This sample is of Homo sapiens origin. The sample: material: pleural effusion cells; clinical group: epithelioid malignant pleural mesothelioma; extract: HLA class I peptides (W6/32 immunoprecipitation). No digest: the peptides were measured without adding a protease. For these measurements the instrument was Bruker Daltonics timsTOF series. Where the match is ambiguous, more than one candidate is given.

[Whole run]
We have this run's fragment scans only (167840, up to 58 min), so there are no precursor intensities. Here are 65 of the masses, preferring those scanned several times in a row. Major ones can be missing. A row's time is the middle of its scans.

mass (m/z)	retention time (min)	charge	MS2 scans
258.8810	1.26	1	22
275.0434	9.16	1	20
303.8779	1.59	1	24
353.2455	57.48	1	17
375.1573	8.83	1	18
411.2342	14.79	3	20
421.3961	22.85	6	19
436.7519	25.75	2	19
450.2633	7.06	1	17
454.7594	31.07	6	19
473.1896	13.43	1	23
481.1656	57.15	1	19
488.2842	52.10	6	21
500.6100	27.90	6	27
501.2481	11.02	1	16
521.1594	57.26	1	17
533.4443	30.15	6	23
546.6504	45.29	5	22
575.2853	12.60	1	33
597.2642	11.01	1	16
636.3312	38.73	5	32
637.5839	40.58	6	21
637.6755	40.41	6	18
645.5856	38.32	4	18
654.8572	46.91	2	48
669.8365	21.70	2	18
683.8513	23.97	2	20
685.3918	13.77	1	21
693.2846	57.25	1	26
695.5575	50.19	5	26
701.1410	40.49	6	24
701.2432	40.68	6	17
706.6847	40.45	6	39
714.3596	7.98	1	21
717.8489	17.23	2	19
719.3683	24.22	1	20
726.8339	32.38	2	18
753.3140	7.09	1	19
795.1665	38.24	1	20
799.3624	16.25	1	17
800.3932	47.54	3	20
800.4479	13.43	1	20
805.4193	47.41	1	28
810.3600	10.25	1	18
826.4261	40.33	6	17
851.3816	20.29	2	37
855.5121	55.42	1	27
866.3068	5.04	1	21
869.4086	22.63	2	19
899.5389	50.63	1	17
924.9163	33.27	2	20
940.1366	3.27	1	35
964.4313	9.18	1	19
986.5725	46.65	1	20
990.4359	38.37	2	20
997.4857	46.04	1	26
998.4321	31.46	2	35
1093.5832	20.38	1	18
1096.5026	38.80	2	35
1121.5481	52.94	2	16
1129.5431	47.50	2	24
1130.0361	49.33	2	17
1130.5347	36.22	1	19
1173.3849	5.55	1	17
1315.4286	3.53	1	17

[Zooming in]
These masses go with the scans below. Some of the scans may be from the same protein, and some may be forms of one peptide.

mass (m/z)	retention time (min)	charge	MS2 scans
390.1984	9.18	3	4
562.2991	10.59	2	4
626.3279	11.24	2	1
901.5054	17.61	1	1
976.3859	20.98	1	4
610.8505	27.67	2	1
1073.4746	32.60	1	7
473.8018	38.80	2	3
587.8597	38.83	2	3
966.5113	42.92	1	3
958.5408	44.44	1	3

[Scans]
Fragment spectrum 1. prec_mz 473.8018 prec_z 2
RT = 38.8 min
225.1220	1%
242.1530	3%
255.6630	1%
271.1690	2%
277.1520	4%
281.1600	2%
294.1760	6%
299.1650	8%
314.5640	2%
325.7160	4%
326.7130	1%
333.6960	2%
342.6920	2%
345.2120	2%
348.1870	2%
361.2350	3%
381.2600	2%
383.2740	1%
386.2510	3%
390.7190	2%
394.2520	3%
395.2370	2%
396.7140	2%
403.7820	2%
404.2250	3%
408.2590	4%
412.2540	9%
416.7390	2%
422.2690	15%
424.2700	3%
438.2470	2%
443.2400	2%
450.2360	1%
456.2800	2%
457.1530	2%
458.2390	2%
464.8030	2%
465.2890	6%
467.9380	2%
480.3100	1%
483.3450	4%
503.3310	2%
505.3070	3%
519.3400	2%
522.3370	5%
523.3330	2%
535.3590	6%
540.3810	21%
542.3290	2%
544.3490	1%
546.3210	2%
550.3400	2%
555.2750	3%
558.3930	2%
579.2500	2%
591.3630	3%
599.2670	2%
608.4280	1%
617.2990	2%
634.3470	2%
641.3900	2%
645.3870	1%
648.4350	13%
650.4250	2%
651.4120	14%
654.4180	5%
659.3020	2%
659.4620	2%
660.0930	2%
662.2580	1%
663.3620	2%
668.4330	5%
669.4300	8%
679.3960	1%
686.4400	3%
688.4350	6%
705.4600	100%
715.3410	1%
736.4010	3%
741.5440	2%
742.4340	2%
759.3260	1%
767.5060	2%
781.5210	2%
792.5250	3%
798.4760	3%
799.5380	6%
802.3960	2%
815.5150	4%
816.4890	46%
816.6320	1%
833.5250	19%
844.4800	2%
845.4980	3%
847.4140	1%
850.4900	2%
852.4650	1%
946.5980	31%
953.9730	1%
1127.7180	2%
Peak annotations: y2 +KF 294.18, y3 +K 422.27, y4 +L 535.36, y5 +L 648.44, y6 +G 705.46, y7 +Q 833.53, b2 +IQ 242.15, b3 +G 299.17, b4 +L 412.25, b7 +LKK 781.52, y2-NH3 277.15, y6-NH3 688.44, y7-NH3 816.49, b2-NH3 225.12, b3-H2O 281.16, b4-H2O 394.25, b4-NH3 395.24, a3 271.17, p-H2O 2+ 464.80, p-NH3 2+ 465.29, p 946.60
Candidate sequences:
- IQGLLKKF, probability 0.99

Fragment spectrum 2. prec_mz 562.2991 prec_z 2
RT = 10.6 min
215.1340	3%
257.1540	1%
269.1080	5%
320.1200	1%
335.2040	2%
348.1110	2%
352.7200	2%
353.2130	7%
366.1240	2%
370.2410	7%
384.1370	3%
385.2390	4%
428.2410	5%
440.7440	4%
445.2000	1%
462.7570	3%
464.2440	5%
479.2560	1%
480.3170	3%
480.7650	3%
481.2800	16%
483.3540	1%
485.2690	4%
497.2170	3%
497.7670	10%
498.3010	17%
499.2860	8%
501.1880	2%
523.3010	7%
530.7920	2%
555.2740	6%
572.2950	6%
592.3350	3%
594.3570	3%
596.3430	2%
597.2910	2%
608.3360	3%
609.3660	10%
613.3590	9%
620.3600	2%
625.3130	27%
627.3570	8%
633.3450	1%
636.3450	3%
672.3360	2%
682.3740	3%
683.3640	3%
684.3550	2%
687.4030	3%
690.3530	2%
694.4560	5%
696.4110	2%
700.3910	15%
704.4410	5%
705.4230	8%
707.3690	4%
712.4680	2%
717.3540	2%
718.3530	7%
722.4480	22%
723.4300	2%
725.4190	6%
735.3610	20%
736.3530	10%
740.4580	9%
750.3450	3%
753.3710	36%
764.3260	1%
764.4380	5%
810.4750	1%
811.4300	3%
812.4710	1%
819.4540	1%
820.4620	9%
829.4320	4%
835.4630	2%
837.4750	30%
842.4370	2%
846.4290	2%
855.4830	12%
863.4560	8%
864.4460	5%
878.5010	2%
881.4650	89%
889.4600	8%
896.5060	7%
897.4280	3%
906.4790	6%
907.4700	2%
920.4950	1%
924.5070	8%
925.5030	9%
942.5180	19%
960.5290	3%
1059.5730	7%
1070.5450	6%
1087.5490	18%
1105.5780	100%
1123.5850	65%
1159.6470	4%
Peak annotations: y2 +SY 269.11, y3 +D 384.14, y4 +I 497.22, y5 +K 625.31, y6 +Q 753.37, y7 +K 881.47, b4 499.29, b6 +KI 740.46, b7 +D 855.48, b7 2+ 428.24, b8 +S 942.52, y3-H2O 366.12, y6-H2O 735.36, y6-NH3 736.35, y7-H2O 863.46, y7-NH3 864.45, b3-H2O 353.21, b4-H2O 481.28, b5-H2O 609.37, b6-H2O 722.45, b6-NH3 723.43, b7-H2O 837.48, b8-H2O 924.51, b8-NH3 925.50, b8-H2O 2+ 462.76, a2 215.13, a6 712.47, p 1123.59, int(KQ) 257.15, int(IKQ) 370.24, int(QKID) 485.27
Candidate sequences:
- EIKQKIDSY, probability 0.99

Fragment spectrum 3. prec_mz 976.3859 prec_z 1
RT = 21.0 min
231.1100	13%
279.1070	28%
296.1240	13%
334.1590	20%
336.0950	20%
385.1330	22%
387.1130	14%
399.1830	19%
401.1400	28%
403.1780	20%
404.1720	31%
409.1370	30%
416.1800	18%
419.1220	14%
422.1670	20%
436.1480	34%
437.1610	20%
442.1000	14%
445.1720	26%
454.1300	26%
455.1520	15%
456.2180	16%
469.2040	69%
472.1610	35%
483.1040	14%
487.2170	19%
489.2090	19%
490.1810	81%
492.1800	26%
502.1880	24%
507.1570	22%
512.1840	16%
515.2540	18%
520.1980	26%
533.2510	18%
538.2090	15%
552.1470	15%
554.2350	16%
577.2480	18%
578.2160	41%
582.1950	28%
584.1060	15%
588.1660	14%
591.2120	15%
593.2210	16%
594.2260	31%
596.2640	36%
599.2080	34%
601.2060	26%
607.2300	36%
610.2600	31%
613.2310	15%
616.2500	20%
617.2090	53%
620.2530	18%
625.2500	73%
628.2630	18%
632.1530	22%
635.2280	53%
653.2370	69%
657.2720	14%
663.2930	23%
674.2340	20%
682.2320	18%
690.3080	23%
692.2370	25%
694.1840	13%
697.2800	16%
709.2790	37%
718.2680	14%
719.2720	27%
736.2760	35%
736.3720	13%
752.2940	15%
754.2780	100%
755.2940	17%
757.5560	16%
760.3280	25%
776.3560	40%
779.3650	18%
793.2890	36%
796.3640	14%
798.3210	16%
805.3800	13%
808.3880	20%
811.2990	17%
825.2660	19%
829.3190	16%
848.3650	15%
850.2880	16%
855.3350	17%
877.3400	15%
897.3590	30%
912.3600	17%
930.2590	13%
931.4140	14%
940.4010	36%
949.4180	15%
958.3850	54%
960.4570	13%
Peak annotations: y4 487.22, y7 +DGT 760.33, b5 490.18, b6 +Y 653.24, b7 +T 754.28, b8 +G 811.30, y4-H2O 469.20, b5-H2O 472.16, b6-H2O 635.23, b7-H2O 736.28, b8-H2O 793.29, a6 625.25, p-H2O 958.39, int(DGTY) 437.16, b7 M+1 755.29
Candidate sequences:
- SEDGTYTGF, probability 0.99

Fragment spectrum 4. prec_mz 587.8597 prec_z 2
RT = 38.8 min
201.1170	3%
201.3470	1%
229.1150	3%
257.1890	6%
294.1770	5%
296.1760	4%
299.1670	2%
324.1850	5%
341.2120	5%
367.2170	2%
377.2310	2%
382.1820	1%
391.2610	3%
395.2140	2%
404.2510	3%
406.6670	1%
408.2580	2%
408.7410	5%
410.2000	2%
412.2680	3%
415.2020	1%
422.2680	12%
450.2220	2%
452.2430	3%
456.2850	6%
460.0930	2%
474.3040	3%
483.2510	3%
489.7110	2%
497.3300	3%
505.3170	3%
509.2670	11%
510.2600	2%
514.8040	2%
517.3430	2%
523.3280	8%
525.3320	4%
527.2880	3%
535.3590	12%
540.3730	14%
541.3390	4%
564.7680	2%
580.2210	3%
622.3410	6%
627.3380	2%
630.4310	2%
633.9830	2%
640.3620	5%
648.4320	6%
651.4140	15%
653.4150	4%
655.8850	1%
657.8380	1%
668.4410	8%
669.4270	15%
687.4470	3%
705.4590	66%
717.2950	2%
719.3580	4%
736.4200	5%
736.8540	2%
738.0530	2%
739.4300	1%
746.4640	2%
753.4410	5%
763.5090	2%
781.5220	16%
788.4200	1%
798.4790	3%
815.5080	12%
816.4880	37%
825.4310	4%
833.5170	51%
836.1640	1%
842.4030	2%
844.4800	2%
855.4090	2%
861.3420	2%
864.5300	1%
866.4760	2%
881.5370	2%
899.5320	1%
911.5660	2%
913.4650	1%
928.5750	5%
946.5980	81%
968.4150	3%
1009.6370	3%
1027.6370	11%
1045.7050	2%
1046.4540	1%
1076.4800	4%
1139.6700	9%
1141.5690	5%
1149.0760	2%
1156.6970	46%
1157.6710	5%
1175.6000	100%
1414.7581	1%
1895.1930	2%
Compared with scan 1, this peptide measures about 228.12 Da heavier. Recurring here: scan 1's y2, y3, y4, y5, y6 and y7. Shifted by that mass: that scan's b3 to 527.29 (b5 here), b4 to 640.36 (b6 here), b7 to 1009.64 (b9 here).
Peak annotations: y2 +KF 294.18, y3 +K 422.27, y4 +L 535.36, y5 +L 648.43, y6 +G 705.46, y7 +Q 833.52, y8 +I 946.60, y9 2+ +V 523.33, b2 +EV 229.12, b5 +IQG 527.29, b6 +L 640.36, b7 +L 753.44, b8 +K 881.54, b9 +K 1009.64, b9 2+ 505.32, y4-H2O 517.34, y7-NH3 816.49, y7-NH3 2+ 408.74, b3-H2O 324.19, b4-H2O 452.24, b5-H2O 509.27, b5-NH3 510.26, b6-H2O 622.34, b7-NH3 736.42, b8-NH3 864.53, a2 201.12, int(IQG) 299.17, int(VIQ) 341.21
Candidate sequences:
- EVIQGLLKKF, probability 0.99

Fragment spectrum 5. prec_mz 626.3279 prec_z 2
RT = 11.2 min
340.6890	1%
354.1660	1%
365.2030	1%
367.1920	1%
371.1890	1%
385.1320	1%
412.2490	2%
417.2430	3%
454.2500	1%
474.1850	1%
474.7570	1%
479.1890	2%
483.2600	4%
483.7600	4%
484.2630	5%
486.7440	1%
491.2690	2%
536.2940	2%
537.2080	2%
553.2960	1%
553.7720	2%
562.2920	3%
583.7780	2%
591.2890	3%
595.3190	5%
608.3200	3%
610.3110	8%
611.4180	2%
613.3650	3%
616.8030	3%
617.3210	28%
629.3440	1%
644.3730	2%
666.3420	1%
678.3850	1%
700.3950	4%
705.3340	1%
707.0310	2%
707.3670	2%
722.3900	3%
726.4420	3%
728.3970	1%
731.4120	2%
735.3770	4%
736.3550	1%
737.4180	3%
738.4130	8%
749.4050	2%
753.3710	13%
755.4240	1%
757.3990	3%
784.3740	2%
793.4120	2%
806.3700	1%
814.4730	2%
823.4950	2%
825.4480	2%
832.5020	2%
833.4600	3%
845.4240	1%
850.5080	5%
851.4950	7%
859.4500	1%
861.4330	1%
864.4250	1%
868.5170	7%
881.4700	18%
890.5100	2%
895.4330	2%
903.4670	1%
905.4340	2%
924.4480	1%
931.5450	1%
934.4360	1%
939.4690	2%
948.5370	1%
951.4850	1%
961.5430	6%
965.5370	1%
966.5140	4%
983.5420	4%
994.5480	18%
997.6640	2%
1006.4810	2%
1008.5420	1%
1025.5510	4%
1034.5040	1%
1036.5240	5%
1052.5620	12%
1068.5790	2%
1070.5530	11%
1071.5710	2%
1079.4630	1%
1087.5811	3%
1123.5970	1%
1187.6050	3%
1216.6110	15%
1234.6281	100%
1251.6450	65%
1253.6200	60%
Compared with scan 2, the neutral mass is about 128.06 Da heavier. Recurring here: scan 2's y6 and y7. Moved by the same mass: that scan's b6 to 868.52 (b7 here), b7 to 983.54 (b8 here), b8 to 1070.55 (b9 here).
Peak annotations: y6 753.37, y7 +K 881.47, y8 +I 994.55, y9 +E 1123.60, y9 2+ 562.29, b3 +QEI 371.19, b6 +KQK 755.42, b7 +I 868.52, b8 +D 983.54, b9 +S 1070.55, y6-H2O 735.38, y6-NH3 736.36, y7-NH3 864.43, y9-H2O 2+ 553.30, y9-NH3 2+ 553.77, b3-NH3 354.17, b5-NH3 610.31, b6-H2O 737.42, b6-NH3 738.41, b7-H2O 850.51, b7-NH3 851.50, b8-H2O 965.54, b8-NH3 966.51, b8-H2O 2+ 483.26, b8-NH3 2+ 483.76, b9-H2O 1052.56, p-H2O 2+ 617.32, p 1251.65, b8-NH3 2+ M+1 484.26, b9 M+1 1071.57
Candidate sequences:
- QEIKQKIDSY, probability 0.99

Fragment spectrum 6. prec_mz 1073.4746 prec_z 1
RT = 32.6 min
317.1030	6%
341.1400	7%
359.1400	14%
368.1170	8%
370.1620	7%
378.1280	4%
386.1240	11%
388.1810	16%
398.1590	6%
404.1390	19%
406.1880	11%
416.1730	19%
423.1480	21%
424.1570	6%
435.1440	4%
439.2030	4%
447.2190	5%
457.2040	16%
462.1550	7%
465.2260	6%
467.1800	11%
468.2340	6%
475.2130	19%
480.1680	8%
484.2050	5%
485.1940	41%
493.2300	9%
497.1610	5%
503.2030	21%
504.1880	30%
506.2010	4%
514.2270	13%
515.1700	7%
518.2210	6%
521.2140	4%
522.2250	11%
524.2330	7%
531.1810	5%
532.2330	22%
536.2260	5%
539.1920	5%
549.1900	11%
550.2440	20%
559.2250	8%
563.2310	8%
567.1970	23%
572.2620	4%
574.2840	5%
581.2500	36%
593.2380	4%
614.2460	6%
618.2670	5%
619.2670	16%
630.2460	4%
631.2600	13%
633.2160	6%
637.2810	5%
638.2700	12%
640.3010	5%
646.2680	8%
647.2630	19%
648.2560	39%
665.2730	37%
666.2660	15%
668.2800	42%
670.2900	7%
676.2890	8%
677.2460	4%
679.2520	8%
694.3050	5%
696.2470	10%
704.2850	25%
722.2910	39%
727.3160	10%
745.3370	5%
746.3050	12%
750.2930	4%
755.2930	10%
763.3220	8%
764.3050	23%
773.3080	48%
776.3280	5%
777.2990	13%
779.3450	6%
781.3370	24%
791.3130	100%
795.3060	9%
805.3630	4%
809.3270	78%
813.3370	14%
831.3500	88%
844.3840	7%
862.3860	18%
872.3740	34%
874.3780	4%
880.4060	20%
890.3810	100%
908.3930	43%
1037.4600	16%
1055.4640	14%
Peak annotations: y5 524.23, y6 +G 581.25, y7 +S 668.28, y8 +Y 831.35, b3 +EIY 406.19, b4 +S 493.23, b5 +G 550.24, b6 +D 665.27, b7 +G 722.29, b8 +S 809.33, b9 +V 908.39, y6-H2O 563.23, y8-H2O 813.34, b5-H2O 532.23, b6-H2O 647.26, b7-H2O 704.29, b8-H2O 791.31, b9-H2O 890.38, a4 465.23, a6 637.28, a7 694.31, a8 781.34, a9 880.41, p-H2O 1055.46, int(SGDG) 317.10, int(YSGD) 423.15, int(YSGD) M+1 424.16, b6 M+1 666.27
Candidate sequences:
- EIYSGDGSVF, probability 0.99

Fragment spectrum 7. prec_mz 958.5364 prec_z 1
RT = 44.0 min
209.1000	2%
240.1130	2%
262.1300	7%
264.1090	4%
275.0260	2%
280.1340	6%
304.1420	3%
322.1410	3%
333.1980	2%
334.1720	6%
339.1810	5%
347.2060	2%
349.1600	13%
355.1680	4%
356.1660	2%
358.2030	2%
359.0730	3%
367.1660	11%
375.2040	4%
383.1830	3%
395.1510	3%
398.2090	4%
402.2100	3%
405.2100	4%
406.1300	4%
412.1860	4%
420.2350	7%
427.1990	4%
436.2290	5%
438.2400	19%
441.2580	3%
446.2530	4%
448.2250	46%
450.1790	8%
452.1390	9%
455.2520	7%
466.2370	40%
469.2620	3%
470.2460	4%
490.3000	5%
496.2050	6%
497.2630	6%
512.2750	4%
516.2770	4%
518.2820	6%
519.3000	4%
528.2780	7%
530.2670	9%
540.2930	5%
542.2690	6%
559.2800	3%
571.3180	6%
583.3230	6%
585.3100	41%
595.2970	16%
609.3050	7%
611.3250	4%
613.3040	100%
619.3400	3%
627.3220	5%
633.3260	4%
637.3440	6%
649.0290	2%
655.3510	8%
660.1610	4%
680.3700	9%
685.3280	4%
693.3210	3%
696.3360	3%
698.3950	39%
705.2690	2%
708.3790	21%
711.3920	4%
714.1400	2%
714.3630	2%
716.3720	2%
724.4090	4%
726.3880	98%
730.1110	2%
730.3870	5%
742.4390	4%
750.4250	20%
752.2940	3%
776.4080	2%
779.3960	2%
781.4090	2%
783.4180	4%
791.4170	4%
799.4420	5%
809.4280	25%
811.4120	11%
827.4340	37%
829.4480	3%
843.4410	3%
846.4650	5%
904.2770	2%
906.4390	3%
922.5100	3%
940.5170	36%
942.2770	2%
Peak annotations: y7 750.43, b2 +HA 209.10, b3 +A 280.13, b4 +S 367.17, b5 +V 466.24, b6 +F 613.30, b7 +L 726.39, b8 +T 827.43, b4-H2O 349.16, b5-H2O 448.23, b6-H2O 595.30, b7-H2O 708.38, b8-H2O 809.43, a5 438.24, a6 585.31, a7 698.40, a8 799.44, p-H2O 940.52, int(SVF) 334.17, int(ASVF) 405.21
Candidate sequences:
- HAASVFLTL, probability 0.99

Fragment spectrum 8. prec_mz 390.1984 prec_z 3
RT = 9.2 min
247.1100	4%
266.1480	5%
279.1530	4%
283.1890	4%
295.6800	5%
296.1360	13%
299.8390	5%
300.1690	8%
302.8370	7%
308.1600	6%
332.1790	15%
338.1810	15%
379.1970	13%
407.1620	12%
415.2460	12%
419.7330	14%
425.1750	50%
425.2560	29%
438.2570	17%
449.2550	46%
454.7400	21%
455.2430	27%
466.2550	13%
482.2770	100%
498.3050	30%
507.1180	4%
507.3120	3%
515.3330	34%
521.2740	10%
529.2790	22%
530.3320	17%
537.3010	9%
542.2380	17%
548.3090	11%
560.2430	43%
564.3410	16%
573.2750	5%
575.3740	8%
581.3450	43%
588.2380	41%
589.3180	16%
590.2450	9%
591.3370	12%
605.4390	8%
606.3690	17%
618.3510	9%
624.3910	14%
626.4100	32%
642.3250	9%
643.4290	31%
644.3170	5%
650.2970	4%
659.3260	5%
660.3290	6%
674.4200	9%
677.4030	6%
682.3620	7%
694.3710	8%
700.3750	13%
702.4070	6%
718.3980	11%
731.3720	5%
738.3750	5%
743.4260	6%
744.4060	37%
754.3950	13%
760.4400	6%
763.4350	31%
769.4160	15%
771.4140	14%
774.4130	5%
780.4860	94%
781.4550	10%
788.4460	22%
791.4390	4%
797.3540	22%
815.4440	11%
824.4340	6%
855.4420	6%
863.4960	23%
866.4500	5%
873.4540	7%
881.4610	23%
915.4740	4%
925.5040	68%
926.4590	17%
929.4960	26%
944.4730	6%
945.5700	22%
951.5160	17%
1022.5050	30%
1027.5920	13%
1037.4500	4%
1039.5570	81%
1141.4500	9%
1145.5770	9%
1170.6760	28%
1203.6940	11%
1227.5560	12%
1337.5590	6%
Peak annotations: y3 +HLR 425.26, y4 +G 482.28, y5 +V 581.35, y6 +Y 744.41, y7 +E 873.45, y8 +A 944.47, b3 +HSA 296.14, b4 +E 425.18, b5 +Y 588.24, y7-H2O 855.44, y8-H2O 926.46, b4-H2O 407.16, a5 560.24
Candidate sequences:
- HSAEYVGHLR, probability 0.99

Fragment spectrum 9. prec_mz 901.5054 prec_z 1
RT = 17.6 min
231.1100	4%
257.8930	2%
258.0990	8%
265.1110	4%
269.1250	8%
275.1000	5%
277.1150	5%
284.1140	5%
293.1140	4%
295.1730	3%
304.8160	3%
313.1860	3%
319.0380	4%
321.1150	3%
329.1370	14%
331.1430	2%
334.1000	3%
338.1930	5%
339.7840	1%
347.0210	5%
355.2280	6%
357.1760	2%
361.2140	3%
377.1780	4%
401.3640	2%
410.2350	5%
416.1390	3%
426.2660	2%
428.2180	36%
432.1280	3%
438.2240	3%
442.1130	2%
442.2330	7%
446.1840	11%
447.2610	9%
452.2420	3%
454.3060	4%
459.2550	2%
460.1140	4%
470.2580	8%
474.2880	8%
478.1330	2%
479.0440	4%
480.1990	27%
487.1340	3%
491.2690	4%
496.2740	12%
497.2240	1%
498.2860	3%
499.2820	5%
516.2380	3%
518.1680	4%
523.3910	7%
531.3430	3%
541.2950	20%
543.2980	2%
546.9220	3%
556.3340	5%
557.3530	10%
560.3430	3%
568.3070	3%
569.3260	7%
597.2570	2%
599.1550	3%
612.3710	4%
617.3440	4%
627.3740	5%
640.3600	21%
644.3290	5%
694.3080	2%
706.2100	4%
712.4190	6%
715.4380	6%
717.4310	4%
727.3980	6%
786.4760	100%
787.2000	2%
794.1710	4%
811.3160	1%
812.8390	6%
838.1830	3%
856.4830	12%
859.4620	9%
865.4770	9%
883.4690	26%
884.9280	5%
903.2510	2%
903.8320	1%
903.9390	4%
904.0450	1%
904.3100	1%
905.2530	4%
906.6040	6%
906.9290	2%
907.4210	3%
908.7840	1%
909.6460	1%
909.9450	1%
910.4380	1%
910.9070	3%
Peak annotations: y3 +VSR 361.21, y4 +L 474.29, y7 +AAV 715.44, y8 +A 786.48, b3 +DAA 258.10, b4 +A 329.14, b5 +V 428.22, b6 +L 541.30, b7 +V 640.36, b8 +S 727.40, y5-NH3 556.33, y6-NH3 627.37, a7 612.37, p-H2O 883.47, int(AAAV) 313.19, int(AAVL) 355.23
Candidate sequences:
- DAAAVLVSR, probability 0.99

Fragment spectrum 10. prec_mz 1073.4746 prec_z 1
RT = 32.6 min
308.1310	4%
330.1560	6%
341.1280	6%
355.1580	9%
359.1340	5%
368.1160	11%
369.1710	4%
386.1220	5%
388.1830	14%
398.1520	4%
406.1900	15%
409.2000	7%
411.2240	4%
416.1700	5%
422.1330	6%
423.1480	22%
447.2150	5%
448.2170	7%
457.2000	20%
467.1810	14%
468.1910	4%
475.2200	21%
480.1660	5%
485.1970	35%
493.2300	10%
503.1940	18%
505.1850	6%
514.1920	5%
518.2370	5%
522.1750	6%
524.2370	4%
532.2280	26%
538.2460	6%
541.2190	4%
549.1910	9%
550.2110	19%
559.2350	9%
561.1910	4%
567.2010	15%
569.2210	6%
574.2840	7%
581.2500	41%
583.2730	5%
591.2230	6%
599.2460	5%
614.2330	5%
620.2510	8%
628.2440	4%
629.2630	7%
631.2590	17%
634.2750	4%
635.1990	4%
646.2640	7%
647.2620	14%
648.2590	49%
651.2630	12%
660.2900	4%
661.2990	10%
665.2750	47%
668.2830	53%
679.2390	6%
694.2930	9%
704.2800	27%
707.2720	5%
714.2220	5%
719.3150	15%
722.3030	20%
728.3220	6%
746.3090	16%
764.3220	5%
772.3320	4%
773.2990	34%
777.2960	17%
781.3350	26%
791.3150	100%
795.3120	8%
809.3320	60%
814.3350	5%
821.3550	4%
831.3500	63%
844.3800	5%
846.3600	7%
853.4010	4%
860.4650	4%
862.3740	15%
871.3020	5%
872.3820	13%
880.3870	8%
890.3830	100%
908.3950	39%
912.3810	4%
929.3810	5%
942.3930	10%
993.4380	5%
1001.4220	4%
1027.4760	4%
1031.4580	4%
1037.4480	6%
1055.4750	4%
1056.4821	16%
Same precursor as scan 6 and at about the same time. The peaks in common include scan 6's b6, b7, b8, b9, y5, y6, y7 and y8.
Peak annotations: y4 409.20, y5 +D 524.24, y6 +G 581.25, y7 +S 668.28, y8 +Y 831.35, b3 +EIY 406.19, b4 +S 493.23, b6 +GD 665.28, b7 +G 722.30, b8 +S 809.33, b9 +V 908.40, b5-H2O 532.23, b6-H2O 647.26, b7-H2O 704.28, b8-H2O 791.32, b9-H2O 890.38, a7 694.29, a8 781.34, p-H2O 1055.48, p-NH3 1056.48, int(YSGD) 423.15
Candidate sequences:
- EIYSGDGSVF, probability 0.99

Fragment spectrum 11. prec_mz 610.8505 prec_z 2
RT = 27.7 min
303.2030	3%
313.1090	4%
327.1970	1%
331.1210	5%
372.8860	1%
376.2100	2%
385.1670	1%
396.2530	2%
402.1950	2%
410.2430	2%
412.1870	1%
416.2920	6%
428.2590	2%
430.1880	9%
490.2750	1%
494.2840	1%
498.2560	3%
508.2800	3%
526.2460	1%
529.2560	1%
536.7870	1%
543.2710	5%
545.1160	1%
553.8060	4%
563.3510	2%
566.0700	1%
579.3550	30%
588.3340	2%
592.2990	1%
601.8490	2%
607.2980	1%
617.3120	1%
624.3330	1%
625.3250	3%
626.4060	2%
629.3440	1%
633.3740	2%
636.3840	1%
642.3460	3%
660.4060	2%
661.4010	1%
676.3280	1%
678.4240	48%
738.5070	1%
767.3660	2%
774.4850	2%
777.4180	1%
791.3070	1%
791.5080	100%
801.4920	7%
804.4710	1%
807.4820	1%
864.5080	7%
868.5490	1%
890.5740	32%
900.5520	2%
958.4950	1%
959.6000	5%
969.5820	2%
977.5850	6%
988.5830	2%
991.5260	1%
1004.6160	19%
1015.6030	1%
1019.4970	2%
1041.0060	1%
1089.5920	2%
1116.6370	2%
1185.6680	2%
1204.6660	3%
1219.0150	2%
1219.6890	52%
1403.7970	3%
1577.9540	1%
Peak annotations: y3 +IKR 416.29, y4 +Y 579.36, y5 +V 678.42, y6 +L 791.51, y6 2+ 396.25, y7 +V 890.57, y8 +N 1004.62, b3 +DTN 331.12, b4 +V 430.19, b5 +L 543.27, b6 +V 642.35, y5-NH3 661.40, y6-NH3 774.49, b3-H2O 313.11, b5-NH3 526.25, b6-H2O 624.33, a4 402.20, p-H2O 2+ 601.85, int(NVL) 327.20
Candidate sequences:
- DTNVLVYIKR, probability 0.99

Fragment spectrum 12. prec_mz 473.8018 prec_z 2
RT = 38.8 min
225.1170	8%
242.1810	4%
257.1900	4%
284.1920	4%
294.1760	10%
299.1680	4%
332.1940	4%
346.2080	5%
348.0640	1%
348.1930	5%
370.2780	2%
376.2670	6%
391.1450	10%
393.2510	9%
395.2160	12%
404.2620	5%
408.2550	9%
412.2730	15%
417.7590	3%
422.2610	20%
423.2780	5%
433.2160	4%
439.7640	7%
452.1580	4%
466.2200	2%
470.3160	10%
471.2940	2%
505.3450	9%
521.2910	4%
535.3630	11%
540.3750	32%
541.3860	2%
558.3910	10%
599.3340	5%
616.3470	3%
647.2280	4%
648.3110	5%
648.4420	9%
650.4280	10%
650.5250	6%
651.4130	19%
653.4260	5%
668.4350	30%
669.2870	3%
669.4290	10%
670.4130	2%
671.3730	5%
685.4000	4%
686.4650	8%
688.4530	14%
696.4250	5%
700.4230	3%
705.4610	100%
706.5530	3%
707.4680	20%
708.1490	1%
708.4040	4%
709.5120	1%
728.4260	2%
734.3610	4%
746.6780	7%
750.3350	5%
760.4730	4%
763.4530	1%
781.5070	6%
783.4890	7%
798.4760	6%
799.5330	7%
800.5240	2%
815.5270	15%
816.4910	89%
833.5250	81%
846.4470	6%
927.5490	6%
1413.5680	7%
Same precursor as scan 1 and at about the same time. The peaks in common include scan 1's b3, b7, y2, y3, y4, y5, y6 and y7.
Peak annotations: y2 +KF 294.18, y3 +K 422.26, y4 +L 535.36, y5 +L 648.44, y6 +G 705.46, y7 +Q 833.53, b3 +IQG 299.17, b6 +LLK 653.43, b7 +K 781.51, y3-H2O 404.26, y6-NH3 688.45, y7-NH3 816.49, b2-NH3 225.12, b4-NH3 395.22, int(LK) 242.18, int(KK) 257.19, int(GLL) 284.19, int(LKK) 370.28
Candidate sequences:
- IQGLLKKF, probability 0.99

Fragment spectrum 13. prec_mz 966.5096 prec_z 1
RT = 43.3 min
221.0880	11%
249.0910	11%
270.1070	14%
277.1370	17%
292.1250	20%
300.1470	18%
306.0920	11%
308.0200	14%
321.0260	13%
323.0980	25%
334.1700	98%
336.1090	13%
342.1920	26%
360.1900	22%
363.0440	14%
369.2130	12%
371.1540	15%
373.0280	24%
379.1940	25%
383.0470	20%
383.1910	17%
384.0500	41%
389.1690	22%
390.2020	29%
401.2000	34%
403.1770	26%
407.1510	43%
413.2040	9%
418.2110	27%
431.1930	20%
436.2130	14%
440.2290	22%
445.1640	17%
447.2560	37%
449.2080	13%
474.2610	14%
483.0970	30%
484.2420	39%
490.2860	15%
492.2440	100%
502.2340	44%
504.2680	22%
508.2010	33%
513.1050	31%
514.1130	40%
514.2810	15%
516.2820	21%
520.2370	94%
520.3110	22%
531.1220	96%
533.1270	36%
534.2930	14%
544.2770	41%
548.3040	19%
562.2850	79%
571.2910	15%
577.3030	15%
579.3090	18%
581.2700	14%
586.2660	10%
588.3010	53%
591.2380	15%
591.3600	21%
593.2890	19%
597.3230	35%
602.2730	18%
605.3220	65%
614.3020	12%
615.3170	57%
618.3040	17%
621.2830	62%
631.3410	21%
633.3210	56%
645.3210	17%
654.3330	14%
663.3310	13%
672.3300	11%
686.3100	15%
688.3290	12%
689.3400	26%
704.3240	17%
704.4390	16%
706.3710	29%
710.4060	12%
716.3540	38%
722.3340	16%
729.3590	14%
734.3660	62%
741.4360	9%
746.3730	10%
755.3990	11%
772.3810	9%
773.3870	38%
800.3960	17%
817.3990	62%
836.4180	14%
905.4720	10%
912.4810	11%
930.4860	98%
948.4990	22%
Peak annotations: b2 +GY 221.09, b3 +L 334.17, b4 +I 447.26, b5 +D 562.29, b6 +A 633.32, b7 +T 734.37, y5-H2O 502.23, b5-H2O 544.28, b6-H2O 615.32, b7-H2O 716.35, b8-H2O 817.40, a5 534.29, a6 605.32, a7 706.37, p-H2O 948.50, int(DATT) 389.17, int(IDAT) 401.20
Candidate sequences:
- GYLIDATTI, probability 0.99

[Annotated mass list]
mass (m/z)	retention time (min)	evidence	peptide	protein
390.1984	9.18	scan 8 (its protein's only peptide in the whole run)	HSAEYVGHLR	HDAC6 (rests on one peptide)
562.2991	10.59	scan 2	EIKQKIDSY	RASSF5
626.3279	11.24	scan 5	QEIKQKIDSY	RASSF5
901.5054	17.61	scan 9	DAAAVLVSR	TBCD
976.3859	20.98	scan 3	SEDGTYTGF	RASSF5
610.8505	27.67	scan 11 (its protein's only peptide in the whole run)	DTNVLVYIKR	ST7 (or a close relative) (rests on one peptide)
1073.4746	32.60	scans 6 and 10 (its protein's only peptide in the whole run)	EIYSGDGSVF	C5orf34 (rests on one peptide)
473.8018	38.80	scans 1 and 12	IQGLLKKF	RASSF5
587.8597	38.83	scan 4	EVIQGLLKKF	RASSF5
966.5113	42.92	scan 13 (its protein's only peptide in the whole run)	GYLIDATTI	PCGF6 (rests on one peptide)
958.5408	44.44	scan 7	HAASVFLTL	TBCD

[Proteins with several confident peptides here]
- Scans 1, 2, 3, 4, 5 and 12: 5 peptides of Ras association domain-containing protein 5 (RASSF5, Q8WWW0). These scans cover residues 209-218, 231-239 and 300-309 of its 418 residues.
- Scans 7 and 9: 2 peptides of Tubulin-specific chaperone D (TBCD, Q9BTW9). These scans cover residues 205-213 and 920-928 of its 1192 residues.